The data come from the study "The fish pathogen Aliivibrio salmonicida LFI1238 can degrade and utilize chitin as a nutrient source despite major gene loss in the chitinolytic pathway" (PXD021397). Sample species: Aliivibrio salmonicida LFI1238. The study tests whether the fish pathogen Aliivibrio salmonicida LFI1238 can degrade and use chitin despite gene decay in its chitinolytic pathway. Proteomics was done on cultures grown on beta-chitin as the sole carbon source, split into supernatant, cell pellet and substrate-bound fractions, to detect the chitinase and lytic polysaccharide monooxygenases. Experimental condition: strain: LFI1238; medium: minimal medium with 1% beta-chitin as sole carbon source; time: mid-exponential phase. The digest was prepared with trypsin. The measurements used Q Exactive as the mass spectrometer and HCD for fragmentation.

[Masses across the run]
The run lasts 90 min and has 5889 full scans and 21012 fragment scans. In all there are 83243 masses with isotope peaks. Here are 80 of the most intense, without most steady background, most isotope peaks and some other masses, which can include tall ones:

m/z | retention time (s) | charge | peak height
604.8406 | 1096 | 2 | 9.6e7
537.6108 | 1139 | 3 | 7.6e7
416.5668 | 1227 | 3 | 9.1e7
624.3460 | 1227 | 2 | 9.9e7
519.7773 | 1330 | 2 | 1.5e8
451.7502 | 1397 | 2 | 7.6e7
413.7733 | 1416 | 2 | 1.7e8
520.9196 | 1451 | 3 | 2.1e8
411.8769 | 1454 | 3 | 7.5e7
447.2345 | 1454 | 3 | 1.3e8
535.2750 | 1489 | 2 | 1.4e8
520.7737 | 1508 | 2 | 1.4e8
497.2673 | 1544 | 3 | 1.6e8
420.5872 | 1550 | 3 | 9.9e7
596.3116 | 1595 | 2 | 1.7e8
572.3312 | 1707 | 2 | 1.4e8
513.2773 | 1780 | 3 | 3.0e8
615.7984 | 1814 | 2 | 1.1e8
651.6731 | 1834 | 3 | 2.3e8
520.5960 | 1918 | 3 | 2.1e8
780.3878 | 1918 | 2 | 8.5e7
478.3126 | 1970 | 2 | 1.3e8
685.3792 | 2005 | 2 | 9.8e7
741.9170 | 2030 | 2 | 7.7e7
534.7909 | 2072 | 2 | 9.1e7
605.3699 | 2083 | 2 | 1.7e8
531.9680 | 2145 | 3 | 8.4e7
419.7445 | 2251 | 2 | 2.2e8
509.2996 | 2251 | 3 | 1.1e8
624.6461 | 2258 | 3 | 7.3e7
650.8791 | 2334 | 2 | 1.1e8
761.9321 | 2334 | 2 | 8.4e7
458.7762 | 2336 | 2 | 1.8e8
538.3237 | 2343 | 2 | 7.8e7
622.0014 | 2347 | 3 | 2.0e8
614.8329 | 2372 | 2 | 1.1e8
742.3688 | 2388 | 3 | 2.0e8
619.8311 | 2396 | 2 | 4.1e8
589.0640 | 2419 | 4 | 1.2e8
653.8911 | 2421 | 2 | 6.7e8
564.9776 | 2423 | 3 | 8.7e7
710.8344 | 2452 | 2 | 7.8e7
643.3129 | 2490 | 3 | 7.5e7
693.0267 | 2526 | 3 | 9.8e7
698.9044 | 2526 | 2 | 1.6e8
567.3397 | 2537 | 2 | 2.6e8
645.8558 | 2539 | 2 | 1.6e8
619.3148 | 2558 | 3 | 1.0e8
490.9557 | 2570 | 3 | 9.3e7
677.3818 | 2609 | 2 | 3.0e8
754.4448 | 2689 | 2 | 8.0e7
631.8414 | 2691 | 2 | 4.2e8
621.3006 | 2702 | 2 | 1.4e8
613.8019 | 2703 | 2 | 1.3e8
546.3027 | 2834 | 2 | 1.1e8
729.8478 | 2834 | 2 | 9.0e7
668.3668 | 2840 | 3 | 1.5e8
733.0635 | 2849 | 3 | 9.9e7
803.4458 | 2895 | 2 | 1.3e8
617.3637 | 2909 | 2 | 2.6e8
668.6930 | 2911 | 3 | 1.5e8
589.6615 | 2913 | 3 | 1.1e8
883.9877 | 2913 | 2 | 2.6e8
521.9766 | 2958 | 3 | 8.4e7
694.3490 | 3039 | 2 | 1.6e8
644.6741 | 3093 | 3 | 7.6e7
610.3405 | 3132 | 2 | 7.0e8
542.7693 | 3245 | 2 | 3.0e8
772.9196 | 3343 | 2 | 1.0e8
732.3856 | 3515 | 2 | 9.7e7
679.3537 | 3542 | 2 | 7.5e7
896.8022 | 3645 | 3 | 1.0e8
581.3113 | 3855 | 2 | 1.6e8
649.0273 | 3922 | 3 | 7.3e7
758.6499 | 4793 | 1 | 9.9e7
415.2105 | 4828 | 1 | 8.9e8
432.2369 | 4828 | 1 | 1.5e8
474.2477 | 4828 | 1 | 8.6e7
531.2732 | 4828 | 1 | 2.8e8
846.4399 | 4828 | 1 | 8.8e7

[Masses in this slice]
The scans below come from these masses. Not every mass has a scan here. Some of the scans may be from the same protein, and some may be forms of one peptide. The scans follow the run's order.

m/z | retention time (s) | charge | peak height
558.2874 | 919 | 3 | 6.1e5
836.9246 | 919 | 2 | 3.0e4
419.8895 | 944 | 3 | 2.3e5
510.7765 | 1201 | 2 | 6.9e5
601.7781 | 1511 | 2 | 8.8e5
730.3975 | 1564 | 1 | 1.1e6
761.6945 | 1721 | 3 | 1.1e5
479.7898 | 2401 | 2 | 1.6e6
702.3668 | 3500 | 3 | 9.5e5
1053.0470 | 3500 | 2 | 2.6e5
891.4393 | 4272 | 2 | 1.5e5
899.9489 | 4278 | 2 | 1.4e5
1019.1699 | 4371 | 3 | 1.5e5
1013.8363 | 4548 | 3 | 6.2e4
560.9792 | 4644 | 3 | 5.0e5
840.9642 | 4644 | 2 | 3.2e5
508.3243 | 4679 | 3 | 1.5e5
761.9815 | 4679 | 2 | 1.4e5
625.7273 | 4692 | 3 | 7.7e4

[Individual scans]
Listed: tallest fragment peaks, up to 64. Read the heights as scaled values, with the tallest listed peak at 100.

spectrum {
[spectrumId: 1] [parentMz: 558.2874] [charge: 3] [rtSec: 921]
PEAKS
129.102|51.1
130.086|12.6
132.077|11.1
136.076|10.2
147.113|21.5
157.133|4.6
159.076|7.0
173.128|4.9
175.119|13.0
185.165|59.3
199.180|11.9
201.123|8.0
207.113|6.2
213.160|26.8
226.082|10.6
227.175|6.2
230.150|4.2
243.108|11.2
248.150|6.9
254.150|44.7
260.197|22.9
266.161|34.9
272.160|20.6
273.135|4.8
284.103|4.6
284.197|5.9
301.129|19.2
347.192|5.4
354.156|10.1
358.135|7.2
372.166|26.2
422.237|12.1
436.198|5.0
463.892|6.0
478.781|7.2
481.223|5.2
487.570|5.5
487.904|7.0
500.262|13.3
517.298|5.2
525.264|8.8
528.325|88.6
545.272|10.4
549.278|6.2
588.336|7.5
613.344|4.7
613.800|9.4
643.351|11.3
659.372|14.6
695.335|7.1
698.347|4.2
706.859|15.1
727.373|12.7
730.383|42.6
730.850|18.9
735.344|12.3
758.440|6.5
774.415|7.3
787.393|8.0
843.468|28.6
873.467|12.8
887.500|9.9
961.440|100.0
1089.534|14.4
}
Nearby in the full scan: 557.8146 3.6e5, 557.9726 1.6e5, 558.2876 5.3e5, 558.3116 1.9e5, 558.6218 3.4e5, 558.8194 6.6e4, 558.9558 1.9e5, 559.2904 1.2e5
Possible identities:
  VLAYHKPEGELC(cam)TR | near certain
From: Pseudouridine synthase (rluB, B6EJI1)
Assignments: 175.12 = y1; 436.20 = y3; 549.28 = y4; 735.34 = y6; 961.44 = y8; 481.22 = y8 2+; 1089.53 = y9; 545.27 = y9 2+; 613.80 = y10 2+; 695.34 = y11 2+; 463.89 = y11 3+; 730.85 = y12 2+; 487.57 = y12 3+; 787.39 = y13 2+; 525.26 = y13 3+; 213.16 = b2; 284.20 = b3; 185.17 = a2; 372.17 = int. AYH; 500.26 = int. AYHK; 136.08 = Y immonium; 487.90 = y12 3+ isotope
Apparently also in the isolation window: ASILSDPAGKR, charge 2, m/z 557.81; its peaks: 159.08 = b2; 272.16 = b3; 528.33 = y5; 643.35 = y6; 730.38 = y7; 843.47 = y8

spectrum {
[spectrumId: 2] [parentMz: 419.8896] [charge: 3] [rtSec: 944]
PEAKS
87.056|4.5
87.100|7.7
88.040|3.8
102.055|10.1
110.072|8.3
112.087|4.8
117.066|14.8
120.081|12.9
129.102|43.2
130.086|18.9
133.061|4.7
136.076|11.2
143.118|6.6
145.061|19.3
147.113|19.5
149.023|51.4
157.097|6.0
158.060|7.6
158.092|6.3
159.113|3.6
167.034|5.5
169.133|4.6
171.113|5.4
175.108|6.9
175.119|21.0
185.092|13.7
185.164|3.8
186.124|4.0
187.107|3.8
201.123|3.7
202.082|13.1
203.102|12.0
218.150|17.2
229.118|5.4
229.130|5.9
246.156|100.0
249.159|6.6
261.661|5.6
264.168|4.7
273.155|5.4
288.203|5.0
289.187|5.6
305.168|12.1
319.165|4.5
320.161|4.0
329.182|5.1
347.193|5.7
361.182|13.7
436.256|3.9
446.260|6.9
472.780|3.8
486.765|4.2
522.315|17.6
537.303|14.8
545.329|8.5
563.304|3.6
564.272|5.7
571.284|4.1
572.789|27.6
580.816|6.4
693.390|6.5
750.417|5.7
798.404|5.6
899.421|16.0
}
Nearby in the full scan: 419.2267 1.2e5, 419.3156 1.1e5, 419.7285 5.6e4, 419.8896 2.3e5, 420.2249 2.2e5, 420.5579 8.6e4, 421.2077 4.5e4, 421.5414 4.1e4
Possible identities:
  LGDRLENVDAR | near certain
From: Pseudouridine synthase (rluB, B6EJI1)
Assignments: 175.12 = y1; 246.16 = y2; 361.18 = y3; 486.77 = y8 2+; 572.79 = y10 2+; 171.11 = b2; 798.40 = b7; 158.09 = y1-NH3; 229.13 = y2-NH3; 564.27 = y10-NH3 2+; 143.12 = a2; 87.06 = N immonium; 88.04 = D immonium; 102.06 = E immonium; 112.09 = R-NH3 immonium

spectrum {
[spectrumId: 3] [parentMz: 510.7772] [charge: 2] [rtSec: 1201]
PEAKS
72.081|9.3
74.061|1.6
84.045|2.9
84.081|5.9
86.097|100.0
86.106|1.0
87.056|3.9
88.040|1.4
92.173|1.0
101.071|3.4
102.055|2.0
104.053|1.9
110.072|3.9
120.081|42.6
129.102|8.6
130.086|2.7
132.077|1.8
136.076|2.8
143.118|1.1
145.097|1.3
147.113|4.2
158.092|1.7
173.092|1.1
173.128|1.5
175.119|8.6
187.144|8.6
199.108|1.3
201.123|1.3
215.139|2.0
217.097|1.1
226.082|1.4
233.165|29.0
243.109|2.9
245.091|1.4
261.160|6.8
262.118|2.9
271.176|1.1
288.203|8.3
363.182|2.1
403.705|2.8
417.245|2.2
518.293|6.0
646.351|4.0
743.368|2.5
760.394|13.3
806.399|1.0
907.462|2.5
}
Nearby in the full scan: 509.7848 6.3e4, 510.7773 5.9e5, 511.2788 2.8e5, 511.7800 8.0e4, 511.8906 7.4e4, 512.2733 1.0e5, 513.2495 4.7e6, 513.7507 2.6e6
Possible identities:
  IFNQTEIR | near certain
From: UPF0502 protein VSAL_II0605 (VSAL_II0605, B6ERM6)
Assignments: 175.12 = y1; 288.20 = y2; 417.25 = y3; 518.29 = y4; 646.35 = y5; 760.39 = y6; 907.46 = y7; 261.16 = b2; 158.09 = y1-NH3; 271.18 = y2-NH3; 743.37 = y6-NH3; 233.17 = a2; 243.11 = int. NQ; 262.12 = int. FN; 74.06 = T immonium; 84.05 = E-H2O immonium; 86.10 = L/I immonium; 87.06 = N immonium; 101.07 = Q immonium; 102.06 = E immonium; 120.08 = F immonium

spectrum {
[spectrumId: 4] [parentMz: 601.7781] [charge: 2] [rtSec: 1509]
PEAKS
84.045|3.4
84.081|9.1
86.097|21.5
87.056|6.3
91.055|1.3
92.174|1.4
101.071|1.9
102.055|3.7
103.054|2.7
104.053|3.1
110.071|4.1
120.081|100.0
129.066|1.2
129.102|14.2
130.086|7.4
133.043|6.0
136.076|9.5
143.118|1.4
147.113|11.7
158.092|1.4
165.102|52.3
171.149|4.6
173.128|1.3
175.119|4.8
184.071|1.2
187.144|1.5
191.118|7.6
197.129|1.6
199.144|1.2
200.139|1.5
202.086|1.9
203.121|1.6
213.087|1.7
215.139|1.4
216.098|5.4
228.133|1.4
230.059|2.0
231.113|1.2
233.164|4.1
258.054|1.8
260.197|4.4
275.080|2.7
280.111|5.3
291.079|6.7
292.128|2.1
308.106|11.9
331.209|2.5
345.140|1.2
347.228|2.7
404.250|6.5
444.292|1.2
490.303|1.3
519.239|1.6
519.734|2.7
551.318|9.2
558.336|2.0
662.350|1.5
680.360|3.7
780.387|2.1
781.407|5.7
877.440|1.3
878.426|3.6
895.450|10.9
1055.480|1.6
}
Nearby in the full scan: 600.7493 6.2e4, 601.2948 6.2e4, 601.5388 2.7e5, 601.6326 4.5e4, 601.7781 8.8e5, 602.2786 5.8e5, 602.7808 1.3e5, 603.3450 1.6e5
Possible identities:
  FC(cam)NTEFGSLK | near certain
From: UPF0502 protein VSAL_II0605 (VSAL_II0605, B6ERM6)
Assignments: 147.11 = y1; 260.20 = y2; 347.23 = y3; 404.25 = y4; 551.32 = y5; 680.36 = y6; 781.41 = y7; 895.45 = y8; 1055.48 = y9; 308.11 = b2; 129.10 = y1-H2O; 130.09 = y1-NH3; 662.35 = y6-H2O; 877.44 = y8-H2O; 878.43 = y8-NH3; 519.24 = y9-H2O 2+; 519.73 = y9-NH3 2+; 280.11 = a2; 216.10 = int. NT; 275.08 = int. C(cam)N; 292.13 = int. FGS; 345.14 = int. NTE; 84.05 = E-H2O immonium; 84.08 = K-NH3 immonium; 86.10 = L/I immonium; 87.06 = N immonium; 102.06 = E immonium; 120.08 = F immonium; 133.04 = C(cam) immonium

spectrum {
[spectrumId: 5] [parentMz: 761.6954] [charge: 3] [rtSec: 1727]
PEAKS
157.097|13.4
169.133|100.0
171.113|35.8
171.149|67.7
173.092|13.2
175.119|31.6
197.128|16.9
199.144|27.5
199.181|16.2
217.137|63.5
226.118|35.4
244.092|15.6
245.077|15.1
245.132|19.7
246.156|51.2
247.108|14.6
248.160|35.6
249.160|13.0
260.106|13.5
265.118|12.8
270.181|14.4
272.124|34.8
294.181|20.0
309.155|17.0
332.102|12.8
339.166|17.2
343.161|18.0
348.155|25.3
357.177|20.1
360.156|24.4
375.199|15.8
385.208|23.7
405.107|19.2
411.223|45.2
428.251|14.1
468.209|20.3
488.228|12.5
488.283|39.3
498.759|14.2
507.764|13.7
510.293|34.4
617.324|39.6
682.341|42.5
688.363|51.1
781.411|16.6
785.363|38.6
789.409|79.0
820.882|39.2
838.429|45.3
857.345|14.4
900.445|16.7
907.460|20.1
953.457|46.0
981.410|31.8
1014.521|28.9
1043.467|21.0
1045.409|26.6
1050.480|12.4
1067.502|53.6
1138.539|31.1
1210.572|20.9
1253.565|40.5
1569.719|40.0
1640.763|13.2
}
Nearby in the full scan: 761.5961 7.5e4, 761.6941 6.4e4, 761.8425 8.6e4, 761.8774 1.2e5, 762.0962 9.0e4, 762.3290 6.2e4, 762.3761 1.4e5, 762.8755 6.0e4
Possible identities:
  VVGGC(cam)GIAPFDSSETTC(cam)ELRK | very likely
From: Acetyltransferase (VSAL_I1054, B6EIU5)
Assignments: 907.46 = y7; 1210.57 = y10; 1569.72 = y13; 785.36 = y13 2+; 1640.76 = y14; 820.88 = y14 2+; 199.14 = b2; 171.15 = a2

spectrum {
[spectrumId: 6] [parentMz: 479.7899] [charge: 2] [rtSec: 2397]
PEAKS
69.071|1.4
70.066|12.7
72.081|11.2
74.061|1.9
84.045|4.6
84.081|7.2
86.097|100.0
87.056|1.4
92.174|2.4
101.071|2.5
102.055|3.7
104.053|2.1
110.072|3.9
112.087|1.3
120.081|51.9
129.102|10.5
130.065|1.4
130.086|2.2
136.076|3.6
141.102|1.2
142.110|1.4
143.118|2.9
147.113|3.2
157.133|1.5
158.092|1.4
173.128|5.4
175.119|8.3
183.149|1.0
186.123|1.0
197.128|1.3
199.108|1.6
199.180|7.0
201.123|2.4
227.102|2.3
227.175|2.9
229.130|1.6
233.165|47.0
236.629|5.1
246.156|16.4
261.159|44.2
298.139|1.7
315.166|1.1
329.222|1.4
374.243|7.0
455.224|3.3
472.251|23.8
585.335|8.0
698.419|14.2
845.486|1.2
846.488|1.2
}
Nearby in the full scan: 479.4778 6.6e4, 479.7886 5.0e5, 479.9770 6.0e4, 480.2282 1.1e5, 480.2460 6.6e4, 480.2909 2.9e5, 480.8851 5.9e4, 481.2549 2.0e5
Possible identities:
  LFLLPEAR | near certain
From: Acetyltransferase (VSAL_I1054, B6EIU5)
Assignments: 175.12 = y1; 246.16 = y2; 472.25 = y4; 236.63 = y4 2+; 585.34 = y5; 698.42 = y6; 845.49 = y7; 261.16 = b2; 374.24 = b3; 158.09 = y1-NH3; 229.13 = y2-NH3; 455.22 = y4-NH3; 233.17 = a2; 199.11 = int. PE-CO; 199.18 = int. LL-CO; 227.10 = int. PE; 227.18 = int. LL; 298.14 = int. PEA; 70.07 = P immonium; 84.05 = E-H2O immonium; 86.10 = L/I immonium; 102.06 = E immonium; 112.09 = R-NH3 immonium; 120.08 = F immonium; 846.49 = y7 isotope

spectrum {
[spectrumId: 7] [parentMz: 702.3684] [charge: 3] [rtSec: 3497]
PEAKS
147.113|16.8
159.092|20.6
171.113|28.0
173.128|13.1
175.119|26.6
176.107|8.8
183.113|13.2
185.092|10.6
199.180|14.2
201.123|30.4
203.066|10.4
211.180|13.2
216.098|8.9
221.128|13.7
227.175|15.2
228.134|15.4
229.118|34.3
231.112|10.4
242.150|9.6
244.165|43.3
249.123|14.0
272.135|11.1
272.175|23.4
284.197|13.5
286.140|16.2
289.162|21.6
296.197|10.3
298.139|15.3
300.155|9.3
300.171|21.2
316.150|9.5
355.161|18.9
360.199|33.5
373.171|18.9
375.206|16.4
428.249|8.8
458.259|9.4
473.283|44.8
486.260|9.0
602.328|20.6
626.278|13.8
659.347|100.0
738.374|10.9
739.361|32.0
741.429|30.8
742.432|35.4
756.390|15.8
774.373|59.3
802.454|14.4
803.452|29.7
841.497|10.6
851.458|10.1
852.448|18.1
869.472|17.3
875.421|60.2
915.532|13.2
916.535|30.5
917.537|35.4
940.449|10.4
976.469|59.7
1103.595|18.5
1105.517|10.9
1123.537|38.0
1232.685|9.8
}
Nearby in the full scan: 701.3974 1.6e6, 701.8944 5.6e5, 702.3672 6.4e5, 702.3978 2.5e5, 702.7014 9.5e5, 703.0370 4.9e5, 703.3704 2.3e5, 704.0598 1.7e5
Possible identities:
  LDANTAGLLLFTTDGELANR | near certain
From: Pseudouridine synthase (rluB, B6EJI1)
Assignments: 175.12 = y1; 289.16 = y2; 360.20 = y3; 473.28 = y4; 602.33 = y5; 659.35 = y6; 774.37 = y7; 875.42 = y8; 976.47 = y9; 1123.54 = y10; 229.12 = b2; 300.16 = b3; 756.39 = b8; 869.47 = b9; 272.14 = y2-NH3; 1105.52 = y10-H2O; 626.28 = b7-NH3; 738.37 = b8-H2O; 739.36 = b8-NH3; 851.46 = b9-H2O; 852.45 = b9-NH3; 201.12 = a2; 199.18 = int. LL-CO; 216.10 = int. NT; 221.13 = int. FT-CO; 227.18 = int. LL; 231.11 = int. FT-H2O; 242.15 = int. AGL; 249.12 = int. FT; 284.20 = int. GLL
Apparently also in the isolation window: GIDSLLSIVQMPK, charge 2, m/z 700.89; its peaks: 147.11 = y1; 171.11 = b2; 244.17 = y2; 286.14 = b3; 373.17 = b4; 375.21 = y3; 802.45 = y7; 915.53 = y8

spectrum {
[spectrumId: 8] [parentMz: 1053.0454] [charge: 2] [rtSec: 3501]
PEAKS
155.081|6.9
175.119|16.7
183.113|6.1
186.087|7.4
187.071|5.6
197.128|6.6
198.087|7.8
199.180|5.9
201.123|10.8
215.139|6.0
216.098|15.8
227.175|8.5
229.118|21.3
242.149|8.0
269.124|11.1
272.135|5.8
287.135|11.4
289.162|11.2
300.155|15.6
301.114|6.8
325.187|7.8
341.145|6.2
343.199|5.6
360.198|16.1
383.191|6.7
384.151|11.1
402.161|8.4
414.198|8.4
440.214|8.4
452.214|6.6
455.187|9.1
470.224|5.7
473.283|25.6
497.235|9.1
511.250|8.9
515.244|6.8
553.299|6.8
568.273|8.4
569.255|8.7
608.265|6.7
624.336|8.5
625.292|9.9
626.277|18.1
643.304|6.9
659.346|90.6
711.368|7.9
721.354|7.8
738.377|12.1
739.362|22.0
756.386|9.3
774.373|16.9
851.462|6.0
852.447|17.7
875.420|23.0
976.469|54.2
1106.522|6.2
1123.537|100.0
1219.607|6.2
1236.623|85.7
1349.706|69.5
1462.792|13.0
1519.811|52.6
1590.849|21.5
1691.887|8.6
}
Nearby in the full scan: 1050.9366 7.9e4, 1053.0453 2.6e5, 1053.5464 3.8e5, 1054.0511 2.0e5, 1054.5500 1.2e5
Same neutral mass as scan 7, at another charge and at about the same time. The peaks in common include scan 7's y2, y3, y4, y6, y7, y8, y9 and y10.
Possible identities:
  LDANTAGLLLFTTDGELANR | near certain
From: Pseudouridine synthase (rluB, B6EJI1)
Assignments: 175.12 = y1; 289.16 = y2; 360.20 = y3; 473.28 = y4; 659.35 = y6; 774.37 = y7; 875.42 = y8; 976.47 = y9; 1123.54 = y10; 1236.62 = y11; 1349.71 = y12; 1462.79 = y13; 1519.81 = y14; 1590.85 = y15; 1691.89 = y16; 229.12 = b2; 300.16 = b3; 414.20 = b4; 515.24 = b5; 643.30 = b7; 756.39 = b8; 272.14 = y2-NH3; 497.24 = b5-H2O; 568.27 = b6-H2O; 569.26 = b6-NH3; 625.29 = b7-H2O; 626.28 = b7-NH3; 738.38 = b8-H2O; 739.36 = b8-NH3; 851.46 = b9-H2O; 852.45 = b9-NH3; 201.12 = a2; 186.09 = int. AN; 187.07 = int. DA; 198.09 = int. NT-H2O; 199.18 = int. LL-CO; 216.10 = int. NT; 227.18 = int. LL; 242.15 = int. AGL; 269.12 = int. ANT-H2O; 287.14 = int. ANT; 301.11 = int. DAN; 343.20 = int. TAGL; 402.16 = int. DANT

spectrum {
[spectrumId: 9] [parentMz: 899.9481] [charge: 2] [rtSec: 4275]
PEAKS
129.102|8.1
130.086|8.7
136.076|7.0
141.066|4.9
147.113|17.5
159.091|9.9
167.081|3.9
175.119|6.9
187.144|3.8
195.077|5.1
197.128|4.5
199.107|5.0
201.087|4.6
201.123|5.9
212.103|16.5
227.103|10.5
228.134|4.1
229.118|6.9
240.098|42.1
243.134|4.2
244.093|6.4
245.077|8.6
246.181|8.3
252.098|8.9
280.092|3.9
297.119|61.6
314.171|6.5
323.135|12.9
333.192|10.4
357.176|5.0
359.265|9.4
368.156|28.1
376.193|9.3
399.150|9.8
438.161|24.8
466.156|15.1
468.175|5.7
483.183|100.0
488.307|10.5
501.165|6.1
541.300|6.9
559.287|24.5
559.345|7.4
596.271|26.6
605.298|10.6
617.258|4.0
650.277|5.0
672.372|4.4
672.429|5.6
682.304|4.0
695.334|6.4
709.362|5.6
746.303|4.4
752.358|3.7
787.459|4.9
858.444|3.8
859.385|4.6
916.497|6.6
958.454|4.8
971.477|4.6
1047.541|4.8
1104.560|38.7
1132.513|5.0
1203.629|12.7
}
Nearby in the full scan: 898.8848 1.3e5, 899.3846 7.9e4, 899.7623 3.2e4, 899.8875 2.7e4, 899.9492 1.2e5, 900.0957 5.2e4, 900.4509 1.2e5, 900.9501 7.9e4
Possible identities:
  QLPEGDSLTWLPEWK | very likely
From: Transcriptional regulator, response regulator (VSAL_II0650, B6ERS0)
Assignments: 147.11 = y1; 333.19 = y2; 559.29 = y4; 672.37 = y5; 858.44 = y6; 129.10 = y1-H2O; 130.09 = y1-NH3; 159.09 = W immonium

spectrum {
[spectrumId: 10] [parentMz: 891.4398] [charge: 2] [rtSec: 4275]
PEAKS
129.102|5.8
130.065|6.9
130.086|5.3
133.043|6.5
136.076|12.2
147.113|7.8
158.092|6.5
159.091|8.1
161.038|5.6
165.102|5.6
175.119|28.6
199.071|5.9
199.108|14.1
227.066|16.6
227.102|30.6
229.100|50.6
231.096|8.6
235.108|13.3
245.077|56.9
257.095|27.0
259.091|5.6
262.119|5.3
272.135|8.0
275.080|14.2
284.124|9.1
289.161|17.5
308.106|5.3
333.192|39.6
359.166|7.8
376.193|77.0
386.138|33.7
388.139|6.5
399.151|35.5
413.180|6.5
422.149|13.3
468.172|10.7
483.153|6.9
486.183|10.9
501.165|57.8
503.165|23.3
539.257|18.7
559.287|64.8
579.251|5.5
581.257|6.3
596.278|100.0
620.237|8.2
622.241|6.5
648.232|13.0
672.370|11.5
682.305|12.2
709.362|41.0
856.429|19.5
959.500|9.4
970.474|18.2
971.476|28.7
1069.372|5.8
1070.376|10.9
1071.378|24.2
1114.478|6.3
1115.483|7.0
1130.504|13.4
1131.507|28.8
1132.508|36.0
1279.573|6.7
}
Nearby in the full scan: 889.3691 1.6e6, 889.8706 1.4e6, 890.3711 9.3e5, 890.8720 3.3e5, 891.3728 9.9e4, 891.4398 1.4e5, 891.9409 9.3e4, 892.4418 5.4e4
Relative to scan 9, the neutral mass is about 17.02 Da lighter. Recurring here: that scan's y1, y2, y4 and y5.
Possible identities:
  (pyro)-QLPEGDSLTWLPEWK | very likely
From: Transcriptional regulator, response regulator (VSAL_II0650, B6ERS0)
Assignments: 147.11 = y1; 333.19 = y2; 559.29 = y4; 672.37 = y5; 959.50 = y7; 129.10 = y1-H2O; 130.09 = y1-NH3; 159.09 = W immonium

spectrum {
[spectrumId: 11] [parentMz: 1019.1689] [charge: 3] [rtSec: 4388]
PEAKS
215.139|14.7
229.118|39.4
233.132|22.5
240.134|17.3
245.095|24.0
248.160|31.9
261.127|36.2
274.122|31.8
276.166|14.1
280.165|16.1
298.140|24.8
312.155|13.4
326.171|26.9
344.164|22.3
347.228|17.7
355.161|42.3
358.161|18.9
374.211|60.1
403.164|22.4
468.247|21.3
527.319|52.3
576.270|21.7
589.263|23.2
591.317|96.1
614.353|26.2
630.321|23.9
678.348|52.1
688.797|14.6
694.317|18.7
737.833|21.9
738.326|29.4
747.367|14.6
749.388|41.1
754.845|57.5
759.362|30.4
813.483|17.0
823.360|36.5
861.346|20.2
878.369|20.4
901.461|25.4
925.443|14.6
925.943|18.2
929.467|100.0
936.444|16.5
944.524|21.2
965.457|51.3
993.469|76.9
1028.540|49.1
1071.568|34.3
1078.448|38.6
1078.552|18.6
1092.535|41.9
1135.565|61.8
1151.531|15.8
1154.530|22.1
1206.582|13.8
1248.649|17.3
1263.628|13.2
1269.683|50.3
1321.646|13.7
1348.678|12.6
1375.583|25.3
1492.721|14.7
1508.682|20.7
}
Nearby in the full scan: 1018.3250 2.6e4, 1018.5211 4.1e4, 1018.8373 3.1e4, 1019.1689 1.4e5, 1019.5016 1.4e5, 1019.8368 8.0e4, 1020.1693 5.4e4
Possible identities:
  LC(cam)EFDNVAEVESVLTTLGLSEASPM(ox)VTK | very likely
From: UPF0502 protein VSAL_II0605 (VSAL_II0605, B6ERM6)
Assignments: 248.16 = y2; 347.23 = y3; 591.32 = y5; 678.35 = y6; 749.39 = y7; 965.46 = y9; 1078.55 = y10; 1135.57 = y11; 1248.65 = y12; 274.12 = b2; 403.16 = b3; 878.37 = b7; 1078.45 = b9; 527.32 = y5-CH4SO; 614.35 = y6-CH4SO; 901.46 = y9-CH4SO; 1071.57 = y11-CH4SO; 861.35 = b7-NH3; 1375.58 = b12-H2O; 344.16 = int. PM(ox)V; 358.16 = int. EVE

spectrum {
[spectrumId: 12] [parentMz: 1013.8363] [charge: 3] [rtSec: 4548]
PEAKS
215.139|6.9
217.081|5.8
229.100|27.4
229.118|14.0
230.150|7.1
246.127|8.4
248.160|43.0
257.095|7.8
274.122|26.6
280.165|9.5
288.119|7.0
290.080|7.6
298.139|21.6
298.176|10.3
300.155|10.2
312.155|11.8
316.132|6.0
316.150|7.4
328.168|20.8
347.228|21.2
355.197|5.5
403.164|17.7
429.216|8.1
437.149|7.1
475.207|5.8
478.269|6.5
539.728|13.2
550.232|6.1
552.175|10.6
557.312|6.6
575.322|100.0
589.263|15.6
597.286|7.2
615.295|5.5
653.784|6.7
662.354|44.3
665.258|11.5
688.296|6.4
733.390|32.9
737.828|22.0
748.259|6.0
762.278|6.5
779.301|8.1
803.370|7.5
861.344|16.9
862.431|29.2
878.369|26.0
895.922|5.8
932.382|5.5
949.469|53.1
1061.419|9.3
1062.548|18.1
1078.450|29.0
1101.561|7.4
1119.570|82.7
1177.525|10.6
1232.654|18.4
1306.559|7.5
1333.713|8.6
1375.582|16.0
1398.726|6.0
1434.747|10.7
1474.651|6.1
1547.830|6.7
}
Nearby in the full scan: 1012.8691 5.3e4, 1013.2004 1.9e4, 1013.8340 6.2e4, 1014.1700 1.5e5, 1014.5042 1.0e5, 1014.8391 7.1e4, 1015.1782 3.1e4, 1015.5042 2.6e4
Compared with scan 11, this peptide measures about 16.00 Da lighter. Shared peaks include scan 11's b2, b3, b7, b9, y2 and y3. Shifted by that mass: that scan's y5 to 575.32, y6 to 662.35, y7 to 733.39, y9 to 949.47, y10 to 1062.55.
Possible identities:
  LC(cam)EFDNVAEVESVLTTLGLSEASPMVTK | near certain
From: UPF0502 protein VSAL_II0605 (VSAL_II0605, B6ERM6)
Assignments: 248.16 = y2; 347.23 = y3; 478.27 = y4; 575.32 = y5; 662.35 = y6; 733.39 = y7; 862.43 = y8; 949.47 = y9; 1062.55 = y10; 1119.57 = y11; 1232.65 = y12; 1333.71 = y13; 1434.75 = y14; 1547.83 = y15; 274.12 = b2; 403.16 = b3; 550.23 = b4; 665.26 = b5; 779.30 = b6; 878.37 = b7; 1078.45 = b9; 1177.53 = b10; 1306.56 = b11; 230.15 = y2-H2O; 557.31 = y5-H2O; 1101.56 = y11-H2O; 762.28 = b6-NH3; 861.34 = b7-NH3; 932.38 = b8-NH3; 1061.42 = b9-NH3; 1375.58 = b12-H2O; 1474.65 = b13-H2O; 246.13 = a2; 215.14 = int. LT; 217.08 = int. ES; 229.10 = int. PM; 229.12 = int. EV; 288.12 = int. SEA; 290.08 = int. C(cam)E; 298.14 = int. VES-H2O; 300.16 = int. VAE; 316.13 = int. SPM; 316.15 = int. VES; 328.17 = int. PMV; 429.22 = int. PMVT; 437.15 = int. C(cam)EF; 552.18 = int. C(cam)EFD

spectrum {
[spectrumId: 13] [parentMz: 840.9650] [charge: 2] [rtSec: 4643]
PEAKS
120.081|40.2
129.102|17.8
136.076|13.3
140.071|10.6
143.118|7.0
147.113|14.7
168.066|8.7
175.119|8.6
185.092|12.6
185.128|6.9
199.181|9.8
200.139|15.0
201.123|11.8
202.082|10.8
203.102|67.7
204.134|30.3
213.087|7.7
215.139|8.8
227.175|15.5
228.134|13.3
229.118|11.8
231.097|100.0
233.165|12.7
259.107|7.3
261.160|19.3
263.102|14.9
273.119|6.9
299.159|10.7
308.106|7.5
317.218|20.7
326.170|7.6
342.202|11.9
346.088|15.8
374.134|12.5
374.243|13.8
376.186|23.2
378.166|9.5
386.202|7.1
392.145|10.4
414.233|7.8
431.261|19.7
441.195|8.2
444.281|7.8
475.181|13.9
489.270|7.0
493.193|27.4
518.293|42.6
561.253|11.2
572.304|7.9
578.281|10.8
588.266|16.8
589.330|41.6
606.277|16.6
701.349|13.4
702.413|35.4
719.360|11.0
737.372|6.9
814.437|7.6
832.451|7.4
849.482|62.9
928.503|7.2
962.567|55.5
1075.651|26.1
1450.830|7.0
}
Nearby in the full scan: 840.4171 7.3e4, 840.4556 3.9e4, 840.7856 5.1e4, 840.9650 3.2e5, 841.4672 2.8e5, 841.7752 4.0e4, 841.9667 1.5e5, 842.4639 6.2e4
Possible identities:
  TEFDLLLFLASNLGK | near certain
From: Transcriptional regulator, response regulator (VSAL_II0650, B6ERS0)
Assignments: 147.11 = y1; 204.13 = y2; 317.22 = y3; 431.26 = y4; 518.29 = y5; 589.33 = y6; 702.41 = y7; 849.48 = y8; 962.57 = y9; 1075.65 = y10; 1450.83 = y13; 231.10 = b2; 378.17 = b3; 493.19 = b4; 606.28 = b5; 719.36 = b6; 832.45 = b7; 129.10 = y1-H2O; 414.23 = y4-NH3; 572.30 = y6-NH3; 213.09 = b2-H2O; 475.18 = b4-H2O; 588.27 = b5-H2O; 701.35 = b6-H2O; 814.44 = b7-H2O; 203.10 = a2; 578.28 = a5; 185.13 = int. LA; 199.18 = int. LL-CO; 200.14 = int. NL-CO; 201.12 = int. DL-CO; 202.08 = int. SN; 227.18 = int. LL; 228.13 = int. NL; 229.12 = int. DL; 233.17 = int. LF-CO; 261.16 = int. LF; 263.10 = int. FD; 273.12 = int. ASN; 342.20 = int. DLL; 374.13 = int. EFD-H2O; 374.24 = int. LLF; 376.19 = int. FDL; 386.20 = int. LASN; 392.15 = int. EFD; 489.27 = int. FDLL; 120.08 = F immonium

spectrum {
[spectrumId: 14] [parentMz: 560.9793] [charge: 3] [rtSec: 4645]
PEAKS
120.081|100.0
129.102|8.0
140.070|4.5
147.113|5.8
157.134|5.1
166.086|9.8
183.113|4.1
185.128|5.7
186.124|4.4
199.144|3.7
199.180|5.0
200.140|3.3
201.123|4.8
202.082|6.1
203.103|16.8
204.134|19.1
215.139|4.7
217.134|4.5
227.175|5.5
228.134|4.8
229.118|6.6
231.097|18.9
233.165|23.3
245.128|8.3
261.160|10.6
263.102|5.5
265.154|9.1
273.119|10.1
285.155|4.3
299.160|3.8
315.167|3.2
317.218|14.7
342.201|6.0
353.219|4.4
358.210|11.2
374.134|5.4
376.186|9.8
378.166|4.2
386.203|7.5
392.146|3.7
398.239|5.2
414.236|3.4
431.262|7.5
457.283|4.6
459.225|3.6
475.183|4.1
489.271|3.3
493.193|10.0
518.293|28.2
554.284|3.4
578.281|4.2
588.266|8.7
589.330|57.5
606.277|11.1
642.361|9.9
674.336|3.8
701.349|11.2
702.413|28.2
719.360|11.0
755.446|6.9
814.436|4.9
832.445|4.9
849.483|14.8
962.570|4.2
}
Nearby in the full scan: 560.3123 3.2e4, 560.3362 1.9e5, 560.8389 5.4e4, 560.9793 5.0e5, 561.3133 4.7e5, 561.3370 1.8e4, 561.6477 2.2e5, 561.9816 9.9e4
The same neutral mass as scan 13, in a different charge state and at about the same time. Shared peaks include scan 13's y2, y3, y4, y5, y6, y7, y8 and y9.
Possible identities:
  TEFDLLLFLASNLGK | near certain
From: Transcriptional regulator, response regulator (VSAL_II0650, B6ERS0)
Assignments: 147.11 = y1; 204.13 = y2; 317.22 = y3; 431.26 = y4; 518.29 = y5; 589.33 = y6; 702.41 = y7; 849.48 = y8; 962.57 = y9; 231.10 = b2; 378.17 = b3; 493.19 = b4; 606.28 = b5; 719.36 = b6; 832.45 = b7; 129.10 = y1-H2O; 186.12 = y2-H2O; 414.24 = y4-NH3; 475.18 = b4-H2O; 588.27 = b5-H2O; 701.35 = b6-H2O; 814.44 = b7-H2O; 203.10 = a2; 578.28 = a5; 157.13 = int. LA-CO; 185.13 = int. LA; 199.18 = int. LL-CO; 200.14 = int. NL-CO; 201.12 = int. DL-CO; 202.08 = int. SN; 227.18 = int. LL; 228.13 = int. NL; 229.12 = int. DL; 233.17 = int. LF-CO; 261.16 = int. LF; 263.10 = int. FD; 273.12 = int. ASN; 285.16 = int. NLG; 315.17 = int. SNL; 342.20 = int. DLL; 374.13 = int. EFD-H2O; 376.19 = int. FDL; 386.20 = int. LASN; 392.15 = int. EFD; 489.27 = int. FDLL; 120.08 = F immonium

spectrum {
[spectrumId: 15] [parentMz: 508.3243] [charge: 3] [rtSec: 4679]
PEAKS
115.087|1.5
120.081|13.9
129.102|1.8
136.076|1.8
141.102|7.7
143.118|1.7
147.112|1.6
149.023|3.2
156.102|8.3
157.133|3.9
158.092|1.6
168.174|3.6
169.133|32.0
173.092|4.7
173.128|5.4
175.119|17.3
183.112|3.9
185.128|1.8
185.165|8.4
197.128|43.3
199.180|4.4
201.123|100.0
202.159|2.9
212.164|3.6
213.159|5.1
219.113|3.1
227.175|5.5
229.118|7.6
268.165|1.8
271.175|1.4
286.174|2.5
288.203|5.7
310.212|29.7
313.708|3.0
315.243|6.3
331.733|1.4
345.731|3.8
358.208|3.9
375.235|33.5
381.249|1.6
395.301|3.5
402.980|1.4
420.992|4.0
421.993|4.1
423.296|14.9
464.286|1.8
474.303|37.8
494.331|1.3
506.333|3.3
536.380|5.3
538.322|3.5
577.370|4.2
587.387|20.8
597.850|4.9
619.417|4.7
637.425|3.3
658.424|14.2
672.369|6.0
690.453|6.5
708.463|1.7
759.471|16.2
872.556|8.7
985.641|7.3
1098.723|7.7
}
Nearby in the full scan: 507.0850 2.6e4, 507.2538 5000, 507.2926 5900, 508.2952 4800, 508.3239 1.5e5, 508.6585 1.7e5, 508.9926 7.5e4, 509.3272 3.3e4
Possible identities:
  DIPVILLTALVSIR | near certain
From: Transcriptional regulator, response regulator (VSAL_II0650, B6ERS0)
Assignments: 175.12 = y1; 288.20 = y2; 375.24 = y3; 474.30 = y4; 587.39 = y5; 658.42 = y6; 759.47 = y7; 872.56 = y8; 985.64 = y9; 1098.72 = y10; 229.12 = b2; 538.32 = b5; 158.09 = y1-NH3; 271.18 = y2-NH3; 358.21 = y3-NH3; 201.12 = a2; 157.13 = int. AL-CO; 169.13 = int. PV-CO; 173.09 = int. TA; 185.13 = int. AL; 185.17 = int. VI-CO; 197.13 = int. PV; 199.18 = int. IL-CO; 213.16 = int. VI; 227.18 = int. IL; 268.17 = int. LTA-H2O; 286.17 = int. LTA; 310.21 = int. IPV; 423.30 = int. IPVI; 536.38 = int. PVILL; 637.43 = int. PVILLT

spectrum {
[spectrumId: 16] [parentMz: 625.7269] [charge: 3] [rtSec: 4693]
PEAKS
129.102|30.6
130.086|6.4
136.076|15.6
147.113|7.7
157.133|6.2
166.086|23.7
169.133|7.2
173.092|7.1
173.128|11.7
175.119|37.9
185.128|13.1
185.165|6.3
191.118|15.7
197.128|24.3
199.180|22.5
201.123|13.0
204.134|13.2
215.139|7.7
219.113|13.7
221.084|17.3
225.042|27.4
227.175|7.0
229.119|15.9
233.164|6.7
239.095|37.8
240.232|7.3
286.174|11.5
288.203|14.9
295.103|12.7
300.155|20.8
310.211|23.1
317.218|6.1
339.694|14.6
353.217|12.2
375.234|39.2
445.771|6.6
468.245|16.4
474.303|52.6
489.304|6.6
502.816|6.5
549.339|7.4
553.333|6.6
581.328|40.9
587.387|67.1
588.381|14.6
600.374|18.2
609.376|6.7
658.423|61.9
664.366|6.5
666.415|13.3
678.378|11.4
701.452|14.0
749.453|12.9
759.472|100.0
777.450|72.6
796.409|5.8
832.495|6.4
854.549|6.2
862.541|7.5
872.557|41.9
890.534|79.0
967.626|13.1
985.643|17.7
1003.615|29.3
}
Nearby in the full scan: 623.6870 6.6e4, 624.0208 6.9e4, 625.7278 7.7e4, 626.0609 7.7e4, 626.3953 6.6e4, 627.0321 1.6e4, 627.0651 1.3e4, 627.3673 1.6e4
Against scan 15, this peptide measures about 352.21 Da heavier. Recurring here: that scan's y2, y3, y4, y5, y6, y7, y8 and y9. Moved by the same mass: scan 15's b2 to 581.33 (b5 here), b5 to 890.53 (b8 here).
Possible identities:
  (pyro)-QIKDIPVILLTALVSIR | near certain
From: Transcriptional regulator, response regulator (VSAL_II0650, B6ERS0)
Assignments: 175.12 = y1; 288.20 = y2; 375.23 = y3; 474.30 = y4; 587.39 = y5; 658.42 = y6; 759.47 = y7; 872.56 = y8; 985.64 = y9; 353.22 = b3; 468.25 = b4; 581.33 = b5; 678.38 = b6; 339.69 = b6 2+; 777.45 = b7; 890.53 = b8; 445.77 = b8 2+; 1003.62 = b9; 609.38 = b11 2+; 854.55 = y8-H2O; 967.63 = y9-H2O; 600.37 = b11-H2O 2+; 197.13 = a2; 553.33 = a5; 749.45 = a7; 862.54 = a8; 157.13 = int. AL-CO; 173.09 = int. TA; 173.13 = int. SI-CO; 185.13 = int. AL; 199.18 = int. IL-CO; 201.12 = int. SI; 215.14 = int. LT; 227.18 = int. IL; 229.12 = int. DI; 286.17 = int. LTA; 310.21 = int. IPV

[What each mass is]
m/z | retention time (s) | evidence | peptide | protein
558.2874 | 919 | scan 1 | VLAYHKPEGELC(cam)TR | rluB
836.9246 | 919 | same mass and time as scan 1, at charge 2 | VLAYHKPEGELC(cam)TR | rluB
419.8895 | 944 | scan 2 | LGDRLENVDAR | rluB
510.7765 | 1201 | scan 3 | IFNQTEIR | VSAL_II0605
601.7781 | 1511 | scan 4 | FC(cam)NTEFGSLK | VSAL_II0605
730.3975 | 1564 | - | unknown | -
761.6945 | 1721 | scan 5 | VVGGC(cam)GIAPFDSSETTC(cam)ELRK | Acetyltransferase (B6EIU5)
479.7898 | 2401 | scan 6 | LFLLPEAR | Acetyltransferase (B6EIU5)
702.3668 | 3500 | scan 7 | LDANTAGLLLFTTDGELANR | rluB
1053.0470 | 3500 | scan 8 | LDANTAGLLLFTTDGELANR | rluB
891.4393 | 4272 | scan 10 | (pyro)-QLPEGDSLTWLPEWK | Transcriptional regulator, response regulator (B6ERS0)
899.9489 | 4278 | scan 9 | QLPEGDSLTWLPEWK | Transcriptional regulator, response regulator (B6ERS0)
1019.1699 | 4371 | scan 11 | LC(cam)EFDNVAEVESVLTTLGLSEASPM(ox)VTK | VSAL_II0605
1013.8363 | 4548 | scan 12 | LC(cam)EFDNVAEVESVLTTLGLSEASPMVTK | VSAL_II0605
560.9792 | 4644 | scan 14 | TEFDLLLFLASNLGK | Transcriptional regulator, response regulator (B6ERS0)
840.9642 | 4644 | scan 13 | TEFDLLLFLASNLGK | Transcriptional regulator, response regulator (B6ERS0)
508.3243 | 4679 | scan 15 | DIPVILLTALVSIR | Transcriptional regulator, response regulator (B6ERS0)
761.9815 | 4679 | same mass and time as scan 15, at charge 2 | DIPVILLTALVSIR | Transcriptional regulator, response regulator (B6ERS0)
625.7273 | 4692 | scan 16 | (pyro)-QIKDIPVILLTALVSIR | Transcriptional regulator, response regulator (B6ERS0)

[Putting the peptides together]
- Scans 1, 2, 7 and 8: 3 peptides of Pseudouridine synthase (rluB, B6EJI1). These scans cover residues 38-48, 68-81 and 108-127 of its 354 residues.
- Scans 3, 4, 11 and 12: 3 peptides of UPF0502 protein VSAL_II0605 (VSAL_II0605, B6ERM6). These scans cover residues 3-10, 84-93 and 123-150 of its 221 residues.
- Scans 5 and 6: 2 peptides of Acetyltransferase (VSAL_I1054, B6EIU5). These scans cover residues 65-93 of its 164 residues.
- Scans 9, 10, 13, 14, 15 and 16: 4 peptides of Transcriptional regulator, response regulator (VSAL_II0650, B6ERS0). These scans cover residues 35-66 and 136-150 of its 201 residues.